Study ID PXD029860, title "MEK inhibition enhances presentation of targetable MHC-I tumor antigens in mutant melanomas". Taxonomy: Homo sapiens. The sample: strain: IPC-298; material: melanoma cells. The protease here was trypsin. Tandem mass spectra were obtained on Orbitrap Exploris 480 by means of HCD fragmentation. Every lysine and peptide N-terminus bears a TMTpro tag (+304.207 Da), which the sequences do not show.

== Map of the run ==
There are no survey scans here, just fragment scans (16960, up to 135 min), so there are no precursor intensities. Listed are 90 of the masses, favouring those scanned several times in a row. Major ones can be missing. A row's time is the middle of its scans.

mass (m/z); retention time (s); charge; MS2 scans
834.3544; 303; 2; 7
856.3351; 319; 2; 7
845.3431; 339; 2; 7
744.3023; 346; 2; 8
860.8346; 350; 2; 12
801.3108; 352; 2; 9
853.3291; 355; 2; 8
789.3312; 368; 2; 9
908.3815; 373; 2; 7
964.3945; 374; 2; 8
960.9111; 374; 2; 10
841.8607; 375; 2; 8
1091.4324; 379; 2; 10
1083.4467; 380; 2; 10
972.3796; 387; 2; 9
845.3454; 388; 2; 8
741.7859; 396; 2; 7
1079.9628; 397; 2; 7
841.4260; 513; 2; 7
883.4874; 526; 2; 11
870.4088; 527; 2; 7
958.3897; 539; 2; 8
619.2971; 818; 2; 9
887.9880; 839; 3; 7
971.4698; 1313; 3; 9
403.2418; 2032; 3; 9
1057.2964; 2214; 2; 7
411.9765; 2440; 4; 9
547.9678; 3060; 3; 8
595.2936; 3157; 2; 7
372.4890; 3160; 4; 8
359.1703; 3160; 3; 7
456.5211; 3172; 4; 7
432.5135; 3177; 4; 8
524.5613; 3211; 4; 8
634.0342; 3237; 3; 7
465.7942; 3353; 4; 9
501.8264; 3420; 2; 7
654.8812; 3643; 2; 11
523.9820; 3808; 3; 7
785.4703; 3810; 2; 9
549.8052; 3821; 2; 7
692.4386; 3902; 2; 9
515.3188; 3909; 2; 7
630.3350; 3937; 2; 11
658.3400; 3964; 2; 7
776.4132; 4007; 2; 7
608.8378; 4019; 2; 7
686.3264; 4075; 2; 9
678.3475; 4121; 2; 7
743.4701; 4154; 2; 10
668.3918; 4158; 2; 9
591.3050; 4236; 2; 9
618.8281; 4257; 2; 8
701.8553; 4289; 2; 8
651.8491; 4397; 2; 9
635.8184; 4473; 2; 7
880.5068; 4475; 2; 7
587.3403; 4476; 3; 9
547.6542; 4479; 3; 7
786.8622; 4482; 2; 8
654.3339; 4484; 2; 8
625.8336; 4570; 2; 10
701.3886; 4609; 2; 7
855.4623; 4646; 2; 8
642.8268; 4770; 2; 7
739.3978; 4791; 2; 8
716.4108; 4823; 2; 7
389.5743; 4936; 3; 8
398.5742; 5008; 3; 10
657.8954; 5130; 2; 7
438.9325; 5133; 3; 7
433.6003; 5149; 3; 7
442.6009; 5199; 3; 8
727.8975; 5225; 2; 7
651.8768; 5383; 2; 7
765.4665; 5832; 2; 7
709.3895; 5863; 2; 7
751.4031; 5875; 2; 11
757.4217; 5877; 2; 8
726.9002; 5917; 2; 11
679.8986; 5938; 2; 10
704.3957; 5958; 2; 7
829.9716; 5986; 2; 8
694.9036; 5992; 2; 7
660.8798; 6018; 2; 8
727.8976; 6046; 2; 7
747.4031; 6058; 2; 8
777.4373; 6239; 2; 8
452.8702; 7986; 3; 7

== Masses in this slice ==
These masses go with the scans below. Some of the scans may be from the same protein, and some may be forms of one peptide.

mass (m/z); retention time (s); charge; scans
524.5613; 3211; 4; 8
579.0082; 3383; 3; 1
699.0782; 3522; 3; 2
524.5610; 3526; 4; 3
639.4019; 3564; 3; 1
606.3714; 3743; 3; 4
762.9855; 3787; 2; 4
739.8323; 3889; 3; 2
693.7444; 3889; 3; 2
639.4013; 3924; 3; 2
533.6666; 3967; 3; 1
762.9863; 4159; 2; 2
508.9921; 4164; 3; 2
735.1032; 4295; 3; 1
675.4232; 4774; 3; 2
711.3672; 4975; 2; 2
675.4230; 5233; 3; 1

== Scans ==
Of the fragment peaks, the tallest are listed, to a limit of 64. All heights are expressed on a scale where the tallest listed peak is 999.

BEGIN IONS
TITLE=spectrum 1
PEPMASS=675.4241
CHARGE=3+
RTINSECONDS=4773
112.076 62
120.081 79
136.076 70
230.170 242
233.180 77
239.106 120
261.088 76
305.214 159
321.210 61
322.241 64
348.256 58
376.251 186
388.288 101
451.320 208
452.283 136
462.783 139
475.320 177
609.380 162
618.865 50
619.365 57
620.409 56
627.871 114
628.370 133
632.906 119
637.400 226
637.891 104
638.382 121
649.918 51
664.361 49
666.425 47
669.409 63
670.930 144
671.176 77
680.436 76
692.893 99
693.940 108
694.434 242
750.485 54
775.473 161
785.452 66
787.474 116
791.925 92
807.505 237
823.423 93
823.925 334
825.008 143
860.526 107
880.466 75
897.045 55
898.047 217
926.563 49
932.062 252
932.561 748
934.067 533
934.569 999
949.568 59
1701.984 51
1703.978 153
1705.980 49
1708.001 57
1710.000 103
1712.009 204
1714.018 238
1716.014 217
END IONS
Identified fragments:
ion	m/z
Imm-F	120.08
Imm-Y	136.08
intact tag	305.21
a1	348.26
b1	376.25
y1	451.32
b2	475.32
b5++	609.38
y5++	620.41
y2	637.40
b6++	637.89
b3	638.38
y6++	693.94
b7++	694.43
y3	750.49
y7++	775.47
b4	785.45
b8++	787.47
y4	807.51
y8++	825.01
Candidate: AVYFKGLWK
Confidence: 0.99
Lower-ranked matches: nothing close

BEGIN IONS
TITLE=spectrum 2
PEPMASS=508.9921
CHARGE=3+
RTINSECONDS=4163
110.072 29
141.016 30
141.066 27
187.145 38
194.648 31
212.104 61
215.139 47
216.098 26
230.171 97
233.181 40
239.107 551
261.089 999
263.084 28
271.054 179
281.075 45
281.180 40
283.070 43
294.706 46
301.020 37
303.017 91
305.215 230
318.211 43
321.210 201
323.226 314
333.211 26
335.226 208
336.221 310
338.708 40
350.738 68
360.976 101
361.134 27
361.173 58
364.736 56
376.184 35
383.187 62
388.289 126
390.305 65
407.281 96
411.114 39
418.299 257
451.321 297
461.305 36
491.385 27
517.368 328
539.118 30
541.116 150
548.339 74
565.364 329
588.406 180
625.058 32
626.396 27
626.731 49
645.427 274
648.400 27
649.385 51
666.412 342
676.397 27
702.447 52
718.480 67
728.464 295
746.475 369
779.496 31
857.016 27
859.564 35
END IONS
Identified fragments:
ion	m/z
intact tag	305.22
a1	390.31
b1	418.30
y1	451.32
b2	517.37
y2-NH3	548.34
y2	565.36
b3	588.41
b4	645.43
y3-H2O	648.40
y3-NH3	649.39
y3	666.41
a5	718.48
b5-H2O	728.46
b5	746.48
y4	779.50
b6	859.56
Candidate: IVAGTLTNK
Confidence: 0.99
Lower-ranked matches: nothing close

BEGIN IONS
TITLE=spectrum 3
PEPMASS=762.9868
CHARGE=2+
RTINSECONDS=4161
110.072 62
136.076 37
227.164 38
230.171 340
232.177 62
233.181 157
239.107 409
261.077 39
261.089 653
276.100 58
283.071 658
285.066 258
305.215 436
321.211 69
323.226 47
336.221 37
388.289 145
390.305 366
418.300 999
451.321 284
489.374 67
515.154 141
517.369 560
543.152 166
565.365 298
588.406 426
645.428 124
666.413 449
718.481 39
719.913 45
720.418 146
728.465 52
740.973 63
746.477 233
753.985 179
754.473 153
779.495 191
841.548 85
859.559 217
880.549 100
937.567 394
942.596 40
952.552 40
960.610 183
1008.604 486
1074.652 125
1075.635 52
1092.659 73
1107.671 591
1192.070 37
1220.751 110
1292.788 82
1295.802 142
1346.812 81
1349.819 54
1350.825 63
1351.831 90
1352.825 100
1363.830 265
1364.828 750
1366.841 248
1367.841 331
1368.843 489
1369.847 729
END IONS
The same neutral mass as scan 2, at another charge and at about the same time. Shared peaks include that scan's b3, b4, b5, b6, y1, y2, y3 and y4.
Identified fragments:
ion	m/z
intact tag	305.22
a1	390.31
b1	418.30
y1	451.32
a2	489.37
b2	517.37
y2	565.37
b3	588.41
b4	645.43
y3	666.41
a5	718.48
b5-H2O	728.47
b5	746.48
parent-H2O++	753.99
parent-NH3++	754.47
y4	779.50
b6-H2O	841.55
b6	859.56
y5	880.55
y6	937.57
b7-H2O	942.60
b7	960.61
y7	1008.60
b8	1074.65
y8	1107.67
Candidate: IVAGTLTNK
Confidence: 0.99
Lower-ranked matches: nothing close

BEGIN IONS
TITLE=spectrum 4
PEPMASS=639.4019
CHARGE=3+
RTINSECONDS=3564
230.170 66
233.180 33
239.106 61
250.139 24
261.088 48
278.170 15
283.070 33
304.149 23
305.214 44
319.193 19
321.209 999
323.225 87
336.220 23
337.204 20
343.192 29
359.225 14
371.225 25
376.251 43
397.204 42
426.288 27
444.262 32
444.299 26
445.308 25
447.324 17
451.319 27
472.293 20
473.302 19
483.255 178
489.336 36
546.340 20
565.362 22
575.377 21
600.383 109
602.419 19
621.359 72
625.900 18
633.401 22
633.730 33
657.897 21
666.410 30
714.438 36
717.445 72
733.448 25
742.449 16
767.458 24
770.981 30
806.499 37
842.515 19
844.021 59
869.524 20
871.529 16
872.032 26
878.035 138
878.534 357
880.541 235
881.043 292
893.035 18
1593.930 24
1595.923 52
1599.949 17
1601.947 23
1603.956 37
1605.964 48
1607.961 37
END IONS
Identified fragments:
ion	m/z
intact tag	305.21
b1	376.25
y1	451.32
b2	489.34
y2	565.36
b5++	575.38
y5++	600.38
b3	602.42
b6++	625.90
parent-H2O+++	633.40
parent-NH3+++	633.73
y6++	657.90
y3	666.41
y7++	714.44
b4	717.45
b8++	733.45
y4	767.46
y8++	770.98
Candidate: AILDKTTNK
Confidence: 0.90
Lower-ranked matches: nothing close

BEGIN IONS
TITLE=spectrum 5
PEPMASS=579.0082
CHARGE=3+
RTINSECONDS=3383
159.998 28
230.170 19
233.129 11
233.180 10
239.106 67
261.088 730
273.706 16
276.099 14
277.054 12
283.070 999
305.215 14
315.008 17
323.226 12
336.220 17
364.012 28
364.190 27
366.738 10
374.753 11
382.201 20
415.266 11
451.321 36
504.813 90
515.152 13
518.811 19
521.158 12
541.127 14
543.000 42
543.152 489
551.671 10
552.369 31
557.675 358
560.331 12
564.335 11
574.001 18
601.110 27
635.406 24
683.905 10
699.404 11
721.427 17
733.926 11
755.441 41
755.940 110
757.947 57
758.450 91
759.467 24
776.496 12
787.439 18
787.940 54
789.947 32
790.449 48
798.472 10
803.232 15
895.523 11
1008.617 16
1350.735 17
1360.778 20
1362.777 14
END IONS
Identified fragments:
ion	m/z
intact tag	305.22
y1	451.32
b6++	518.81
y2	552.37
parent-CH4SO+++	557.68
y3-CH4SO	635.41
y3	699.40
b4-NH3	759.47
b4	776.50
y4-CH4SO	798.47
y5-CH4SO	895.52
Candidate: RITTPYM[Oxidation]TK
Confidence: 0.90
Lower-ranked matches: nothing close

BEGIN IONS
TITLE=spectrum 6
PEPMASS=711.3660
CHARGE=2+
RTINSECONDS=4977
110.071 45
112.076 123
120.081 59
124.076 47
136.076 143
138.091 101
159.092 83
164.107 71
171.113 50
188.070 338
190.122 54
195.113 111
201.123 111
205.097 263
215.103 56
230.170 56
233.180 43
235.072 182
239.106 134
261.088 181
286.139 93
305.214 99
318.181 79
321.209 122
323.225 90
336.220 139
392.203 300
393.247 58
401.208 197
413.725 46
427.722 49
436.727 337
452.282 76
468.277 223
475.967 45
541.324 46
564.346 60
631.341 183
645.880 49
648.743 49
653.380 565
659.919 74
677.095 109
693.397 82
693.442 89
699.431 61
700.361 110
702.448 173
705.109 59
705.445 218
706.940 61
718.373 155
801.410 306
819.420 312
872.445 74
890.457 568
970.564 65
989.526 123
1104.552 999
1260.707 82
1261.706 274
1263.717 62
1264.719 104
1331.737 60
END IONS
Identified fragments:
ion	m/z
Imm-Y	136.08
Imm-W	159.09
y1	205.10
int(AVD)	286.14
intact tag	305.21
y2	318.18
b1	468.28
b2	631.34
b3-H2O	700.36
b3	718.37
b4-H2O	801.41
b4	819.42
b5-H2O	872.45
b5	890.46
b6	989.53
b7	1104.55
Candidate: YYSTAVDIW
Confidence: 0.99
Lower-ranked matches: nothing close

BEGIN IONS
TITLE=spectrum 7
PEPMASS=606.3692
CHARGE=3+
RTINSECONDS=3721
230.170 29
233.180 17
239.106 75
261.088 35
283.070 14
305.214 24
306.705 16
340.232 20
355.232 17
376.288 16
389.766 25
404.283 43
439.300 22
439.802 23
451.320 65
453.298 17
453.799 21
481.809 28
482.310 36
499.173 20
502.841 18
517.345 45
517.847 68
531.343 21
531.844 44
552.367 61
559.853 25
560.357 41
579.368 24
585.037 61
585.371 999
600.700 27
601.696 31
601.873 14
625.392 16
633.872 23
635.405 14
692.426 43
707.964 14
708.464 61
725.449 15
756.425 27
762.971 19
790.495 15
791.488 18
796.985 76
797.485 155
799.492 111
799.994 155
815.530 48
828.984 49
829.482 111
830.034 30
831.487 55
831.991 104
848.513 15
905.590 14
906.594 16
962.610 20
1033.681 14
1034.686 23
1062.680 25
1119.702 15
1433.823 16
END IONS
Identified fragments:
ion	m/z
intact tag	305.21
y1	451.32
b5++	453.30
b6++	481.81
b7++	531.34
y2	552.37
b8++	559.85
parent-CH4SO+++	585.04
parent-NH3+++	600.70
y3-CH4SO	635.41
y4-CH4SO	692.43
y4	756.43
y6-CH4SO	848.51
b5	905.59
b6	962.61
Candidate: RVFVVGVGM[Oxidation]TK
Confidence: 0.90
Lower-ranked matches: nothing close

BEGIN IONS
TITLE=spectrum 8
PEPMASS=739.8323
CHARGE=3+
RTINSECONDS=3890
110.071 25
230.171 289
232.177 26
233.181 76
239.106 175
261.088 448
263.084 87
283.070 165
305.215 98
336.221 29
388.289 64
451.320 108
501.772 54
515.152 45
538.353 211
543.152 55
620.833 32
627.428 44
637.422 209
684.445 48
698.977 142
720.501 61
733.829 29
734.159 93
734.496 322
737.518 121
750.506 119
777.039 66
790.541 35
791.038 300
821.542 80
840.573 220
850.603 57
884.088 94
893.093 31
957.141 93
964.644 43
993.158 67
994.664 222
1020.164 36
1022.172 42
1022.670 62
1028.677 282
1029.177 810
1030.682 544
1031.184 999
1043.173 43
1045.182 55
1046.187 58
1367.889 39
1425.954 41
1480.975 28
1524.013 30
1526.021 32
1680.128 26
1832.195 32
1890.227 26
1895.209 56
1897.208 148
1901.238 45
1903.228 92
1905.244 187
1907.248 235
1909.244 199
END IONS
Identified fragments:
ion	m/z
intact tag	305.22
y1	451.32
y2	538.35
y6++	627.43
y3	637.42
y7++	684.45
b4++	698.98
parent-H2O+++	733.83
parent-NH3+++	734.16
b5++	734.50
b1	737.52
y4	750.51
b6++	791.04
y5	821.54
b7++	840.57
b2	850.60
b8++	884.09
b3	964.64
y7	1367.89
y8	1480.98
b7	1680.13
Candidate: KINKAIVSK
Confidence: 0.99
Lower-ranked matches: nothing close

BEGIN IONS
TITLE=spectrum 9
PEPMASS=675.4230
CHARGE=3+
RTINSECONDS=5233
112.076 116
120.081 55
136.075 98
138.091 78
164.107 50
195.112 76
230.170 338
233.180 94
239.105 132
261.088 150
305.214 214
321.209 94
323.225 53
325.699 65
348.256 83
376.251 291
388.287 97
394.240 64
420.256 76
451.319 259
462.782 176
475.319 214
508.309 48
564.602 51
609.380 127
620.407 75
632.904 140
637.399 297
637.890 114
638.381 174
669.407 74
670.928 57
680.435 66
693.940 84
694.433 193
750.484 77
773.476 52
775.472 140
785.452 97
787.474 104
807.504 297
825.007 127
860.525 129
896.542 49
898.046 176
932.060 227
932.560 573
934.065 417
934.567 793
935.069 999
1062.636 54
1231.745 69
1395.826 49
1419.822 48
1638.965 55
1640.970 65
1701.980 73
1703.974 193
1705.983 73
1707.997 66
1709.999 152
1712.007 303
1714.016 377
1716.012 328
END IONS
The same precursor as scan 1, but 8 min later. Shared peaks include that scan's y1, y2, y3, y4, y5++, y6++, y7++ and y8++.
Identified fragments:
ion	m/z
Imm-F	120.08
Imm-Y	136.08
intact tag	305.21
a1	348.26
b1	376.25
y1	451.32
b2	475.32
b5++	609.38
y5++	620.41
y2	637.40
b6++	637.89
b3	638.38
y6++	693.94
b7++	694.43
y3	750.48
y7++	775.47
b4	785.45
b8++	787.47
y4	807.50
y8++	825.01
Candidate: AVYFKGLWK
Confidence: 0.99
Lower-ranked matches: nothing close

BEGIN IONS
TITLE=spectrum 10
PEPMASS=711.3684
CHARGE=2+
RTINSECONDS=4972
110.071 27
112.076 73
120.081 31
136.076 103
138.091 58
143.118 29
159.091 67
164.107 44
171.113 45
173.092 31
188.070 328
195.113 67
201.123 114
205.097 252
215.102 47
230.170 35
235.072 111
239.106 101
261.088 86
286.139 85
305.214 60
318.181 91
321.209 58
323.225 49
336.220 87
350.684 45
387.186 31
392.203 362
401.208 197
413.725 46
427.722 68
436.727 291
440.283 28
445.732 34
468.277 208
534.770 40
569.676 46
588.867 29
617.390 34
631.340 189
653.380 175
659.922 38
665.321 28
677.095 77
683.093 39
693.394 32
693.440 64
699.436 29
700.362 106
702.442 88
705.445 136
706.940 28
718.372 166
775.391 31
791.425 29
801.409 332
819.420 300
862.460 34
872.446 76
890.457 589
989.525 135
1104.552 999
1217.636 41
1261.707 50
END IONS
The same precursor as scan 6 and at about the same time. Shared peaks include that scan's b2, b3, b4, b5, b6, b7, y1 and y2.
Identified fragments:
ion	m/z
Imm-Y	136.08
int(AV-CO)	143.12
Imm-W	159.09
int(AV)	171.11
int(TA)	173.09
y1	205.10
int(VD)	215.10
int(AVD)	286.14
intact tag	305.21
y2	318.18
int(TAVD)	387.19
a1	440.28
b1	468.28
b2	631.34
b3-H2O	700.36
b3	718.37
a4	791.43
b4-H2O	801.41
b4	819.42
a5	862.46
b5-H2O	872.45
b5	890.46
b6	989.53
b7	1104.55
b8	1217.64
Candidate: YYSTAVDIW
Confidence: 0.99
Lower-ranked matches: nothing close

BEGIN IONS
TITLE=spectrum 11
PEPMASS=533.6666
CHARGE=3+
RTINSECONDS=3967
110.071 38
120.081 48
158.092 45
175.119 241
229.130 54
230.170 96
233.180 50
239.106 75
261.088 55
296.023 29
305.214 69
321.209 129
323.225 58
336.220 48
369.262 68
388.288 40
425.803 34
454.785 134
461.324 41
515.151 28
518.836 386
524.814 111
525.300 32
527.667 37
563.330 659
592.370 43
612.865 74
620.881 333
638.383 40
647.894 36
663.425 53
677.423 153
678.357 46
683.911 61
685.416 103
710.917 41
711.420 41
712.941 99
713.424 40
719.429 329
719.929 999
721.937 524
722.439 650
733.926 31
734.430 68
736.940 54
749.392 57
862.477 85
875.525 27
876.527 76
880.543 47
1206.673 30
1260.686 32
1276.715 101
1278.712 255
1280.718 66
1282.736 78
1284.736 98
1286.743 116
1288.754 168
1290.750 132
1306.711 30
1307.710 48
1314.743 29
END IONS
Identified fragments:
ion	m/z
Imm-F	120.08
y1-NH3	158.09
y1	175.12
y2-NH3	229.13
intact tag	305.21
b1++	369.26
b2++	425.80
b3++	461.32
b4++	518.84
parent-H2O+++	527.67
y5	563.33
b5++	592.37
b6++	620.88
b7++	677.42
y6	678.36
b8++	712.94
y7	749.39
y8	862.48
Candidate: KLADFGLAR
Confidence: 0.98
Lower-ranked matches: nothing close

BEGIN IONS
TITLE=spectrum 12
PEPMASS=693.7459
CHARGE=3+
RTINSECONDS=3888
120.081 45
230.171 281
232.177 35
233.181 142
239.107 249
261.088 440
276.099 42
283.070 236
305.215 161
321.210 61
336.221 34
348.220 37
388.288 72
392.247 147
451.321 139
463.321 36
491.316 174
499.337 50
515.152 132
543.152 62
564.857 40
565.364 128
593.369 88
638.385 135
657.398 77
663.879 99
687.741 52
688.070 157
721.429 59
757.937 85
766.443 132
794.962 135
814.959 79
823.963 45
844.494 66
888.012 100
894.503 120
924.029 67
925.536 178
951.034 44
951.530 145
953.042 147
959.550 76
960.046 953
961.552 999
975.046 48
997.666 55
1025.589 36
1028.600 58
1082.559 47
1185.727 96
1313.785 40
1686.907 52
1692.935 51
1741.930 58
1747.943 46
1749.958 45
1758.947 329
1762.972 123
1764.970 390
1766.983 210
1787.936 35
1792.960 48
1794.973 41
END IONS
Identified fragments:
ion	m/z
Imm-F	120.08
intact tag	305.22
b1	392.25
y1	451.32
a2	463.32
b2	491.32
y3++	499.34
y4++	564.86
y2	565.36
y5++	593.37
b3	638.39
y6++	657.40
parent-H2O+++	687.74
parent-NH3+++	688.07
y7++	721.43
b8++	757.94
b4	766.44
y8++	794.96
b9++	814.96
y9++	844.49
b5	894.50
b6	951.53
y3	997.67
b7	1082.56
y5	1185.73
y6	1313.79
Candidate: SVFQQGMKNK
Confidence: 0.99
Lower-ranked matches: nothing close

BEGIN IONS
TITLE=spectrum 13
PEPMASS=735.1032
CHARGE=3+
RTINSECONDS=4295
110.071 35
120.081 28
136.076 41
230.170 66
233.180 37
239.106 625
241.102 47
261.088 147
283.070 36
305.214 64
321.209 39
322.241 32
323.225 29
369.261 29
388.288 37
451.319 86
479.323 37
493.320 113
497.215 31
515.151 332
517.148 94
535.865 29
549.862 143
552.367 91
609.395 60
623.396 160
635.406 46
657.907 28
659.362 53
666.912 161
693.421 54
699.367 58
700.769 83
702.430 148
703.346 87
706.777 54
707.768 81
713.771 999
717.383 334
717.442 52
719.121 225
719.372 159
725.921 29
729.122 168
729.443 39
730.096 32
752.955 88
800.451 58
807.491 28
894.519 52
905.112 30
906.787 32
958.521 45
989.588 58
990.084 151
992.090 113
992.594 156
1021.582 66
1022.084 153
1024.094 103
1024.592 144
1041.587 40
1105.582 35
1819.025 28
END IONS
Identified fragments:
ion	m/z
Imm-F	120.08
intact tag	305.21
b1++	369.26
y1	451.32
b3++	493.32
b4++	549.86
y2	552.37
b5++	623.40
y3-CH4SO	635.41
b6-H2O++	657.91
b6++	666.91
b7-H2O++	693.42
b7++	702.43
parent-CH4SO+++	713.77
b8++	752.96
y4	800.45
y5-CH4SO	807.49
y6-CH4SO	894.52
y6	958.52
y7-CH4SO	1041.59
y7	1105.58
Candidate: KTFLFSATM[Oxidation]TK
Confidence: 0.99
Lower-ranked matches: nothing close

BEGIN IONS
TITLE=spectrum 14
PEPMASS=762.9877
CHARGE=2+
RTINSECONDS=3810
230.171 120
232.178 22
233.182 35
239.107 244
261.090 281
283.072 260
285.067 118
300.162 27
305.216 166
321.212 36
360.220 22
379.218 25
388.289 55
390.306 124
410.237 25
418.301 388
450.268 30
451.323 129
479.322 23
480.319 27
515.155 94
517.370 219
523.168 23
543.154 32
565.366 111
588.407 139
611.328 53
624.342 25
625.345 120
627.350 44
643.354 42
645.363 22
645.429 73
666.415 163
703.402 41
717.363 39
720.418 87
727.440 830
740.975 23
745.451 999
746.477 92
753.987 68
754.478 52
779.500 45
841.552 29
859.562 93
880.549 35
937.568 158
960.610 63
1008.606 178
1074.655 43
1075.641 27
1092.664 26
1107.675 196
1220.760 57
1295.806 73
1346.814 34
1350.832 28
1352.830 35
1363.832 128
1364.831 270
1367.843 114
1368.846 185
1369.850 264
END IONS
Same precursor as scan 3, but 6 min earlier. Recurring here: that scan's y1, y2, y3, y4, y5, y6, y7 and y8.
Identified fragments:
ion	m/z
intact tag	305.22
a1	390.31
b1	418.30
y1	451.32
b2	517.37
y2	565.37
b3	588.41
b4	645.43
y3	666.42
b5	746.48
parent-H2O++	753.99
parent-NH3++	754.48
y4	779.50
b6-H2O	841.55
b6	859.56
y5	880.55
y6	937.57
b7	960.61
y7	1008.61
b8	1074.66
y8	1107.68
Candidate: IVAGTLTNK
Confidence: 0.99
Lower-ranked matches: nothing close

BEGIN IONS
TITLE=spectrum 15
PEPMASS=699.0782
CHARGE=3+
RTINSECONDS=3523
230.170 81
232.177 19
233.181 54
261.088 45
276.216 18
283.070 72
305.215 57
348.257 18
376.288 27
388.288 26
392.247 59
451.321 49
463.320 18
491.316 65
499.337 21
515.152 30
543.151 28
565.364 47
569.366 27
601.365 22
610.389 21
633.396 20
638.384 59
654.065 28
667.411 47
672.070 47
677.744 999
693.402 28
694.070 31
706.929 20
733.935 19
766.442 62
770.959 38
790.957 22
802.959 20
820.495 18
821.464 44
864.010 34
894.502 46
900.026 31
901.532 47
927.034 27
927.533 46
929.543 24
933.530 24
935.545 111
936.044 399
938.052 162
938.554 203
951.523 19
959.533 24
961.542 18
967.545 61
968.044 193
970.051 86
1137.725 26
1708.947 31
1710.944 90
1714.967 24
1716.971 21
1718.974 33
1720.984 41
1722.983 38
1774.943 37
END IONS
Relative to scan 12, the neutral mass is about 16.00 Da heavier. The peaks in common include scan 12's b2, b3, b4, b5, b6, y1, y2 and y3++. Moved by the same mass, divided by the ion's charge: that scan's y5++ to 601.37, y8++ to 802.96.
Identified fragments:
ion	m/z
intact tag	305.22
b1	392.25
y1	451.32
a2	463.32
b2	491.32
y3++	499.34
y2	565.36
y5-CH4SO++	569.37
y5++	601.37
a3	610.39
b3	638.38
parent-CH4SO+++	677.74
parent-NH3+++	693.40
b4	766.44
y8-CH4SO++	770.96
y8++	802.96
b5	894.50
b6	951.52
y5-CH4SO	1137.73
Candidate: SVFQQGM[Oxidation]KNK
Confidence: 0.90
Lower-ranked matches: nothing close

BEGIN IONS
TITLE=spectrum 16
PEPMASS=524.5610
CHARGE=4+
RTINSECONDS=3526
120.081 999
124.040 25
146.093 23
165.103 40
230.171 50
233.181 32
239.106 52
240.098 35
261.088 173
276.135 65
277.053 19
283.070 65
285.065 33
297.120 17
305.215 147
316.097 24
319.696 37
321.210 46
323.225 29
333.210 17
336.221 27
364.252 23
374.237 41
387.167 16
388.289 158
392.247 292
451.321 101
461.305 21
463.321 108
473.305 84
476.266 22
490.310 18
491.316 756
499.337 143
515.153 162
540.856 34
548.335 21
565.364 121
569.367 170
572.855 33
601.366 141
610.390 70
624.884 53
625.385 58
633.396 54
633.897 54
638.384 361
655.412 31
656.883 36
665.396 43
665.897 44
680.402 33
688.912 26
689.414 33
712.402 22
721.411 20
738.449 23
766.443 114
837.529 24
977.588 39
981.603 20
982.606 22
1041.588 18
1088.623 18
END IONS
Same neutral mass as scan 15, at another charge and at about the same time. Recurring here: scan 15's b1, b2, b3, b4, y1, y2, y3++ and y5++.
Identified fragments:
ion	m/z
Imm-F	120.08
int(FQ)	276.14
intact tag	305.22
a1	364.25
b1	392.25
y1	451.32
a2	463.32
b2-H2O	473.31
b2	491.32
y3++	499.34
y4-CH4SO++	540.86
y2-NH3	548.34
y2	565.36
y5-CH4SO++	569.37
y4++	572.86
y5++	601.37
a3	610.39
y6-CH4SO++	633.40
y6-CH4SO++ isotope	633.90
b3	638.38
y6-NH3++	656.88
y6++	665.40
y6++ isotope	665.90
a4	738.45
b4	766.44
Candidate: SVFQQGM[Oxidation]KNK
Confidence: 0.99
Lower-ranked matches: nothing close

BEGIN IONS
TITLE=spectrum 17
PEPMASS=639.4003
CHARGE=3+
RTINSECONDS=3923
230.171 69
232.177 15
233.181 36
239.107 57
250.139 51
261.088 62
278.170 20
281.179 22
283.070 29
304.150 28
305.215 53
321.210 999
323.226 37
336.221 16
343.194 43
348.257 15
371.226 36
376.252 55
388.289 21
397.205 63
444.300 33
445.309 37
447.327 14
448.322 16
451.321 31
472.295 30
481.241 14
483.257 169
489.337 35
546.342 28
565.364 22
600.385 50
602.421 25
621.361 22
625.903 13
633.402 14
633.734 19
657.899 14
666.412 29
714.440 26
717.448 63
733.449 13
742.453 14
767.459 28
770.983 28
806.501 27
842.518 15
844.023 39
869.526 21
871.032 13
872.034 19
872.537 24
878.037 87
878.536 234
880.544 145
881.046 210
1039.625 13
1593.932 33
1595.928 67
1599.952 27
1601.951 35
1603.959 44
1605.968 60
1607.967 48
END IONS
Same precursor as scan 4, but 6 min later. The peaks in common include scan 4's y1, y2, y3, y4, y5++, y6++, y7++ and y8++.
Identified fragments:
ion	m/z
intact tag	305.22
a1	348.26
b1	376.25
y1	451.32
b2	489.34
y2	565.36
y5++	600.39
b3	602.42
b6++	625.90
parent-H2O+++	633.40
parent-NH3+++	633.73
y6++	657.90
y3	666.41
y7++	714.44
b4	717.45
b8++	733.45
y4	767.46
y8++	770.98
Candidate: AILDKTTNK
Confidence: 0.90
Lower-ranked matches: nothing close

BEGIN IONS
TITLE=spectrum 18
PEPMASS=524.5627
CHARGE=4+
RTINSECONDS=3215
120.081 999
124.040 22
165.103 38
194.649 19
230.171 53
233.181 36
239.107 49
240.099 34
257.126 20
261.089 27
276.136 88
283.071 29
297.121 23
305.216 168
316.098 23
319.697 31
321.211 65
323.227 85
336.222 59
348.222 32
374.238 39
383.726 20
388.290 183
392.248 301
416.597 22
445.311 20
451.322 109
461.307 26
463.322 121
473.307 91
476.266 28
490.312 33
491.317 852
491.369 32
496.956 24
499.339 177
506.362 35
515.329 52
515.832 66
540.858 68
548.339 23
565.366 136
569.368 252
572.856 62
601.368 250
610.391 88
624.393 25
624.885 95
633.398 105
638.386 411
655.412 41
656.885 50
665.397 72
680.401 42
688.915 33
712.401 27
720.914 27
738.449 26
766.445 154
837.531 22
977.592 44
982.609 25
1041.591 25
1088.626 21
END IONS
The same precursor as scan 16, but 5 min earlier. The peaks in common include that scan's b3, b4, y1, y2, y3++, y4++, y5++ and y6++.
Identified fragments:
ion	m/z
Imm-F	120.08
int(QQ)	257.13
int(FQ)	276.14
intact tag	305.22
b1	392.25
y1	451.32
a2	463.32
b2-H2O	473.31
b2	491.32
y3++	499.34
y4-CH4SO++	540.86
y2-NH3	548.34
y2	565.37
y5-CH4SO++	569.37
y4++	572.86
y5++	601.37
a3	610.39
y6-CH4SO++	633.40
b3	638.39
y6-NH3++	656.89
y6++	665.40
y7-NH3++	720.91
a4	738.45
b4	766.45
Candidate: SVFQQGM[Oxidation]KNK
Confidence: 0.99
Lower-ranked matches: nothing close

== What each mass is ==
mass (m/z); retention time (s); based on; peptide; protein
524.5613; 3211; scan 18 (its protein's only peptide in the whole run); SVFQQGM[Oxidation]KNK; ATP1A1 (or a close relative) (rests on one peptide)
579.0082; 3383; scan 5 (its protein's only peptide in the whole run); RITTPYM[Oxidation]TK; POLR2F (rests on one peptide)
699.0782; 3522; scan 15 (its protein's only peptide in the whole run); SVFQQGM[Oxidation]KNK; ATP1A1 (or a close relative) (rests on one peptide)
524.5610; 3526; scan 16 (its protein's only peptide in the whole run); SVFQQGM[Oxidation]KNK; ATP1A1 (or a close relative) (rests on one peptide)
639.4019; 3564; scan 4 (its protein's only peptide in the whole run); AILDKTTNK; RBMS1 (or a close relative) (rests on one peptide)
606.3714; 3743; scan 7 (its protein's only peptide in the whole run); RVFVVGVGM[Oxidation]TK; SCP2 (rests on one peptide)
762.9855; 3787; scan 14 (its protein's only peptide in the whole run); IVAGTLTNK; NDUFS7 (rests on one peptide)
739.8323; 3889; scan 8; KINKAIVSK; SERPINE2
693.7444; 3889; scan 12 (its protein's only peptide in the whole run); SVFQQGMKNK; ATP1A1 (or a close relative) (rests on one peptide)
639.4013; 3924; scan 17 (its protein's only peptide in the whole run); AILDKTTNK; RBMS1 (or a close relative) (rests on one peptide)
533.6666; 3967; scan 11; KLADFGLAR; CDK2 (or a close relative)
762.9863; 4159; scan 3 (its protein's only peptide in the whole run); IVAGTLTNK; NDUFS7 (rests on one peptide)
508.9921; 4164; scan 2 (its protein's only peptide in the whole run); IVAGTLTNK; NDUFS7 (rests on one peptide)
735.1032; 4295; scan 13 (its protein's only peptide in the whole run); KTFLFSATM[Oxidation]TK; DDX47 (rests on one peptide)
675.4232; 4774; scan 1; AVYFKGLWK; SERPINE2
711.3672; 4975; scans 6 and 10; YYSTAVDIW; CDK2
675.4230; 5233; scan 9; AVYFKGLWK; SERPINE2

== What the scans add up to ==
- Scans 1, 8 and 9: 2 peptides of Glia-derived nexin (SERPINE2, P07093). These scans cover residues 94-102 and 186-194 of its 398 residues.
- Scans 6, 10 and 11: 2 peptides of Cyclin-dependent kinase 2 (CDK2, P24941). These scans cover residues 142-150 and 179-187 of its 298 residues. 1 of the peptides could also come from a close relative.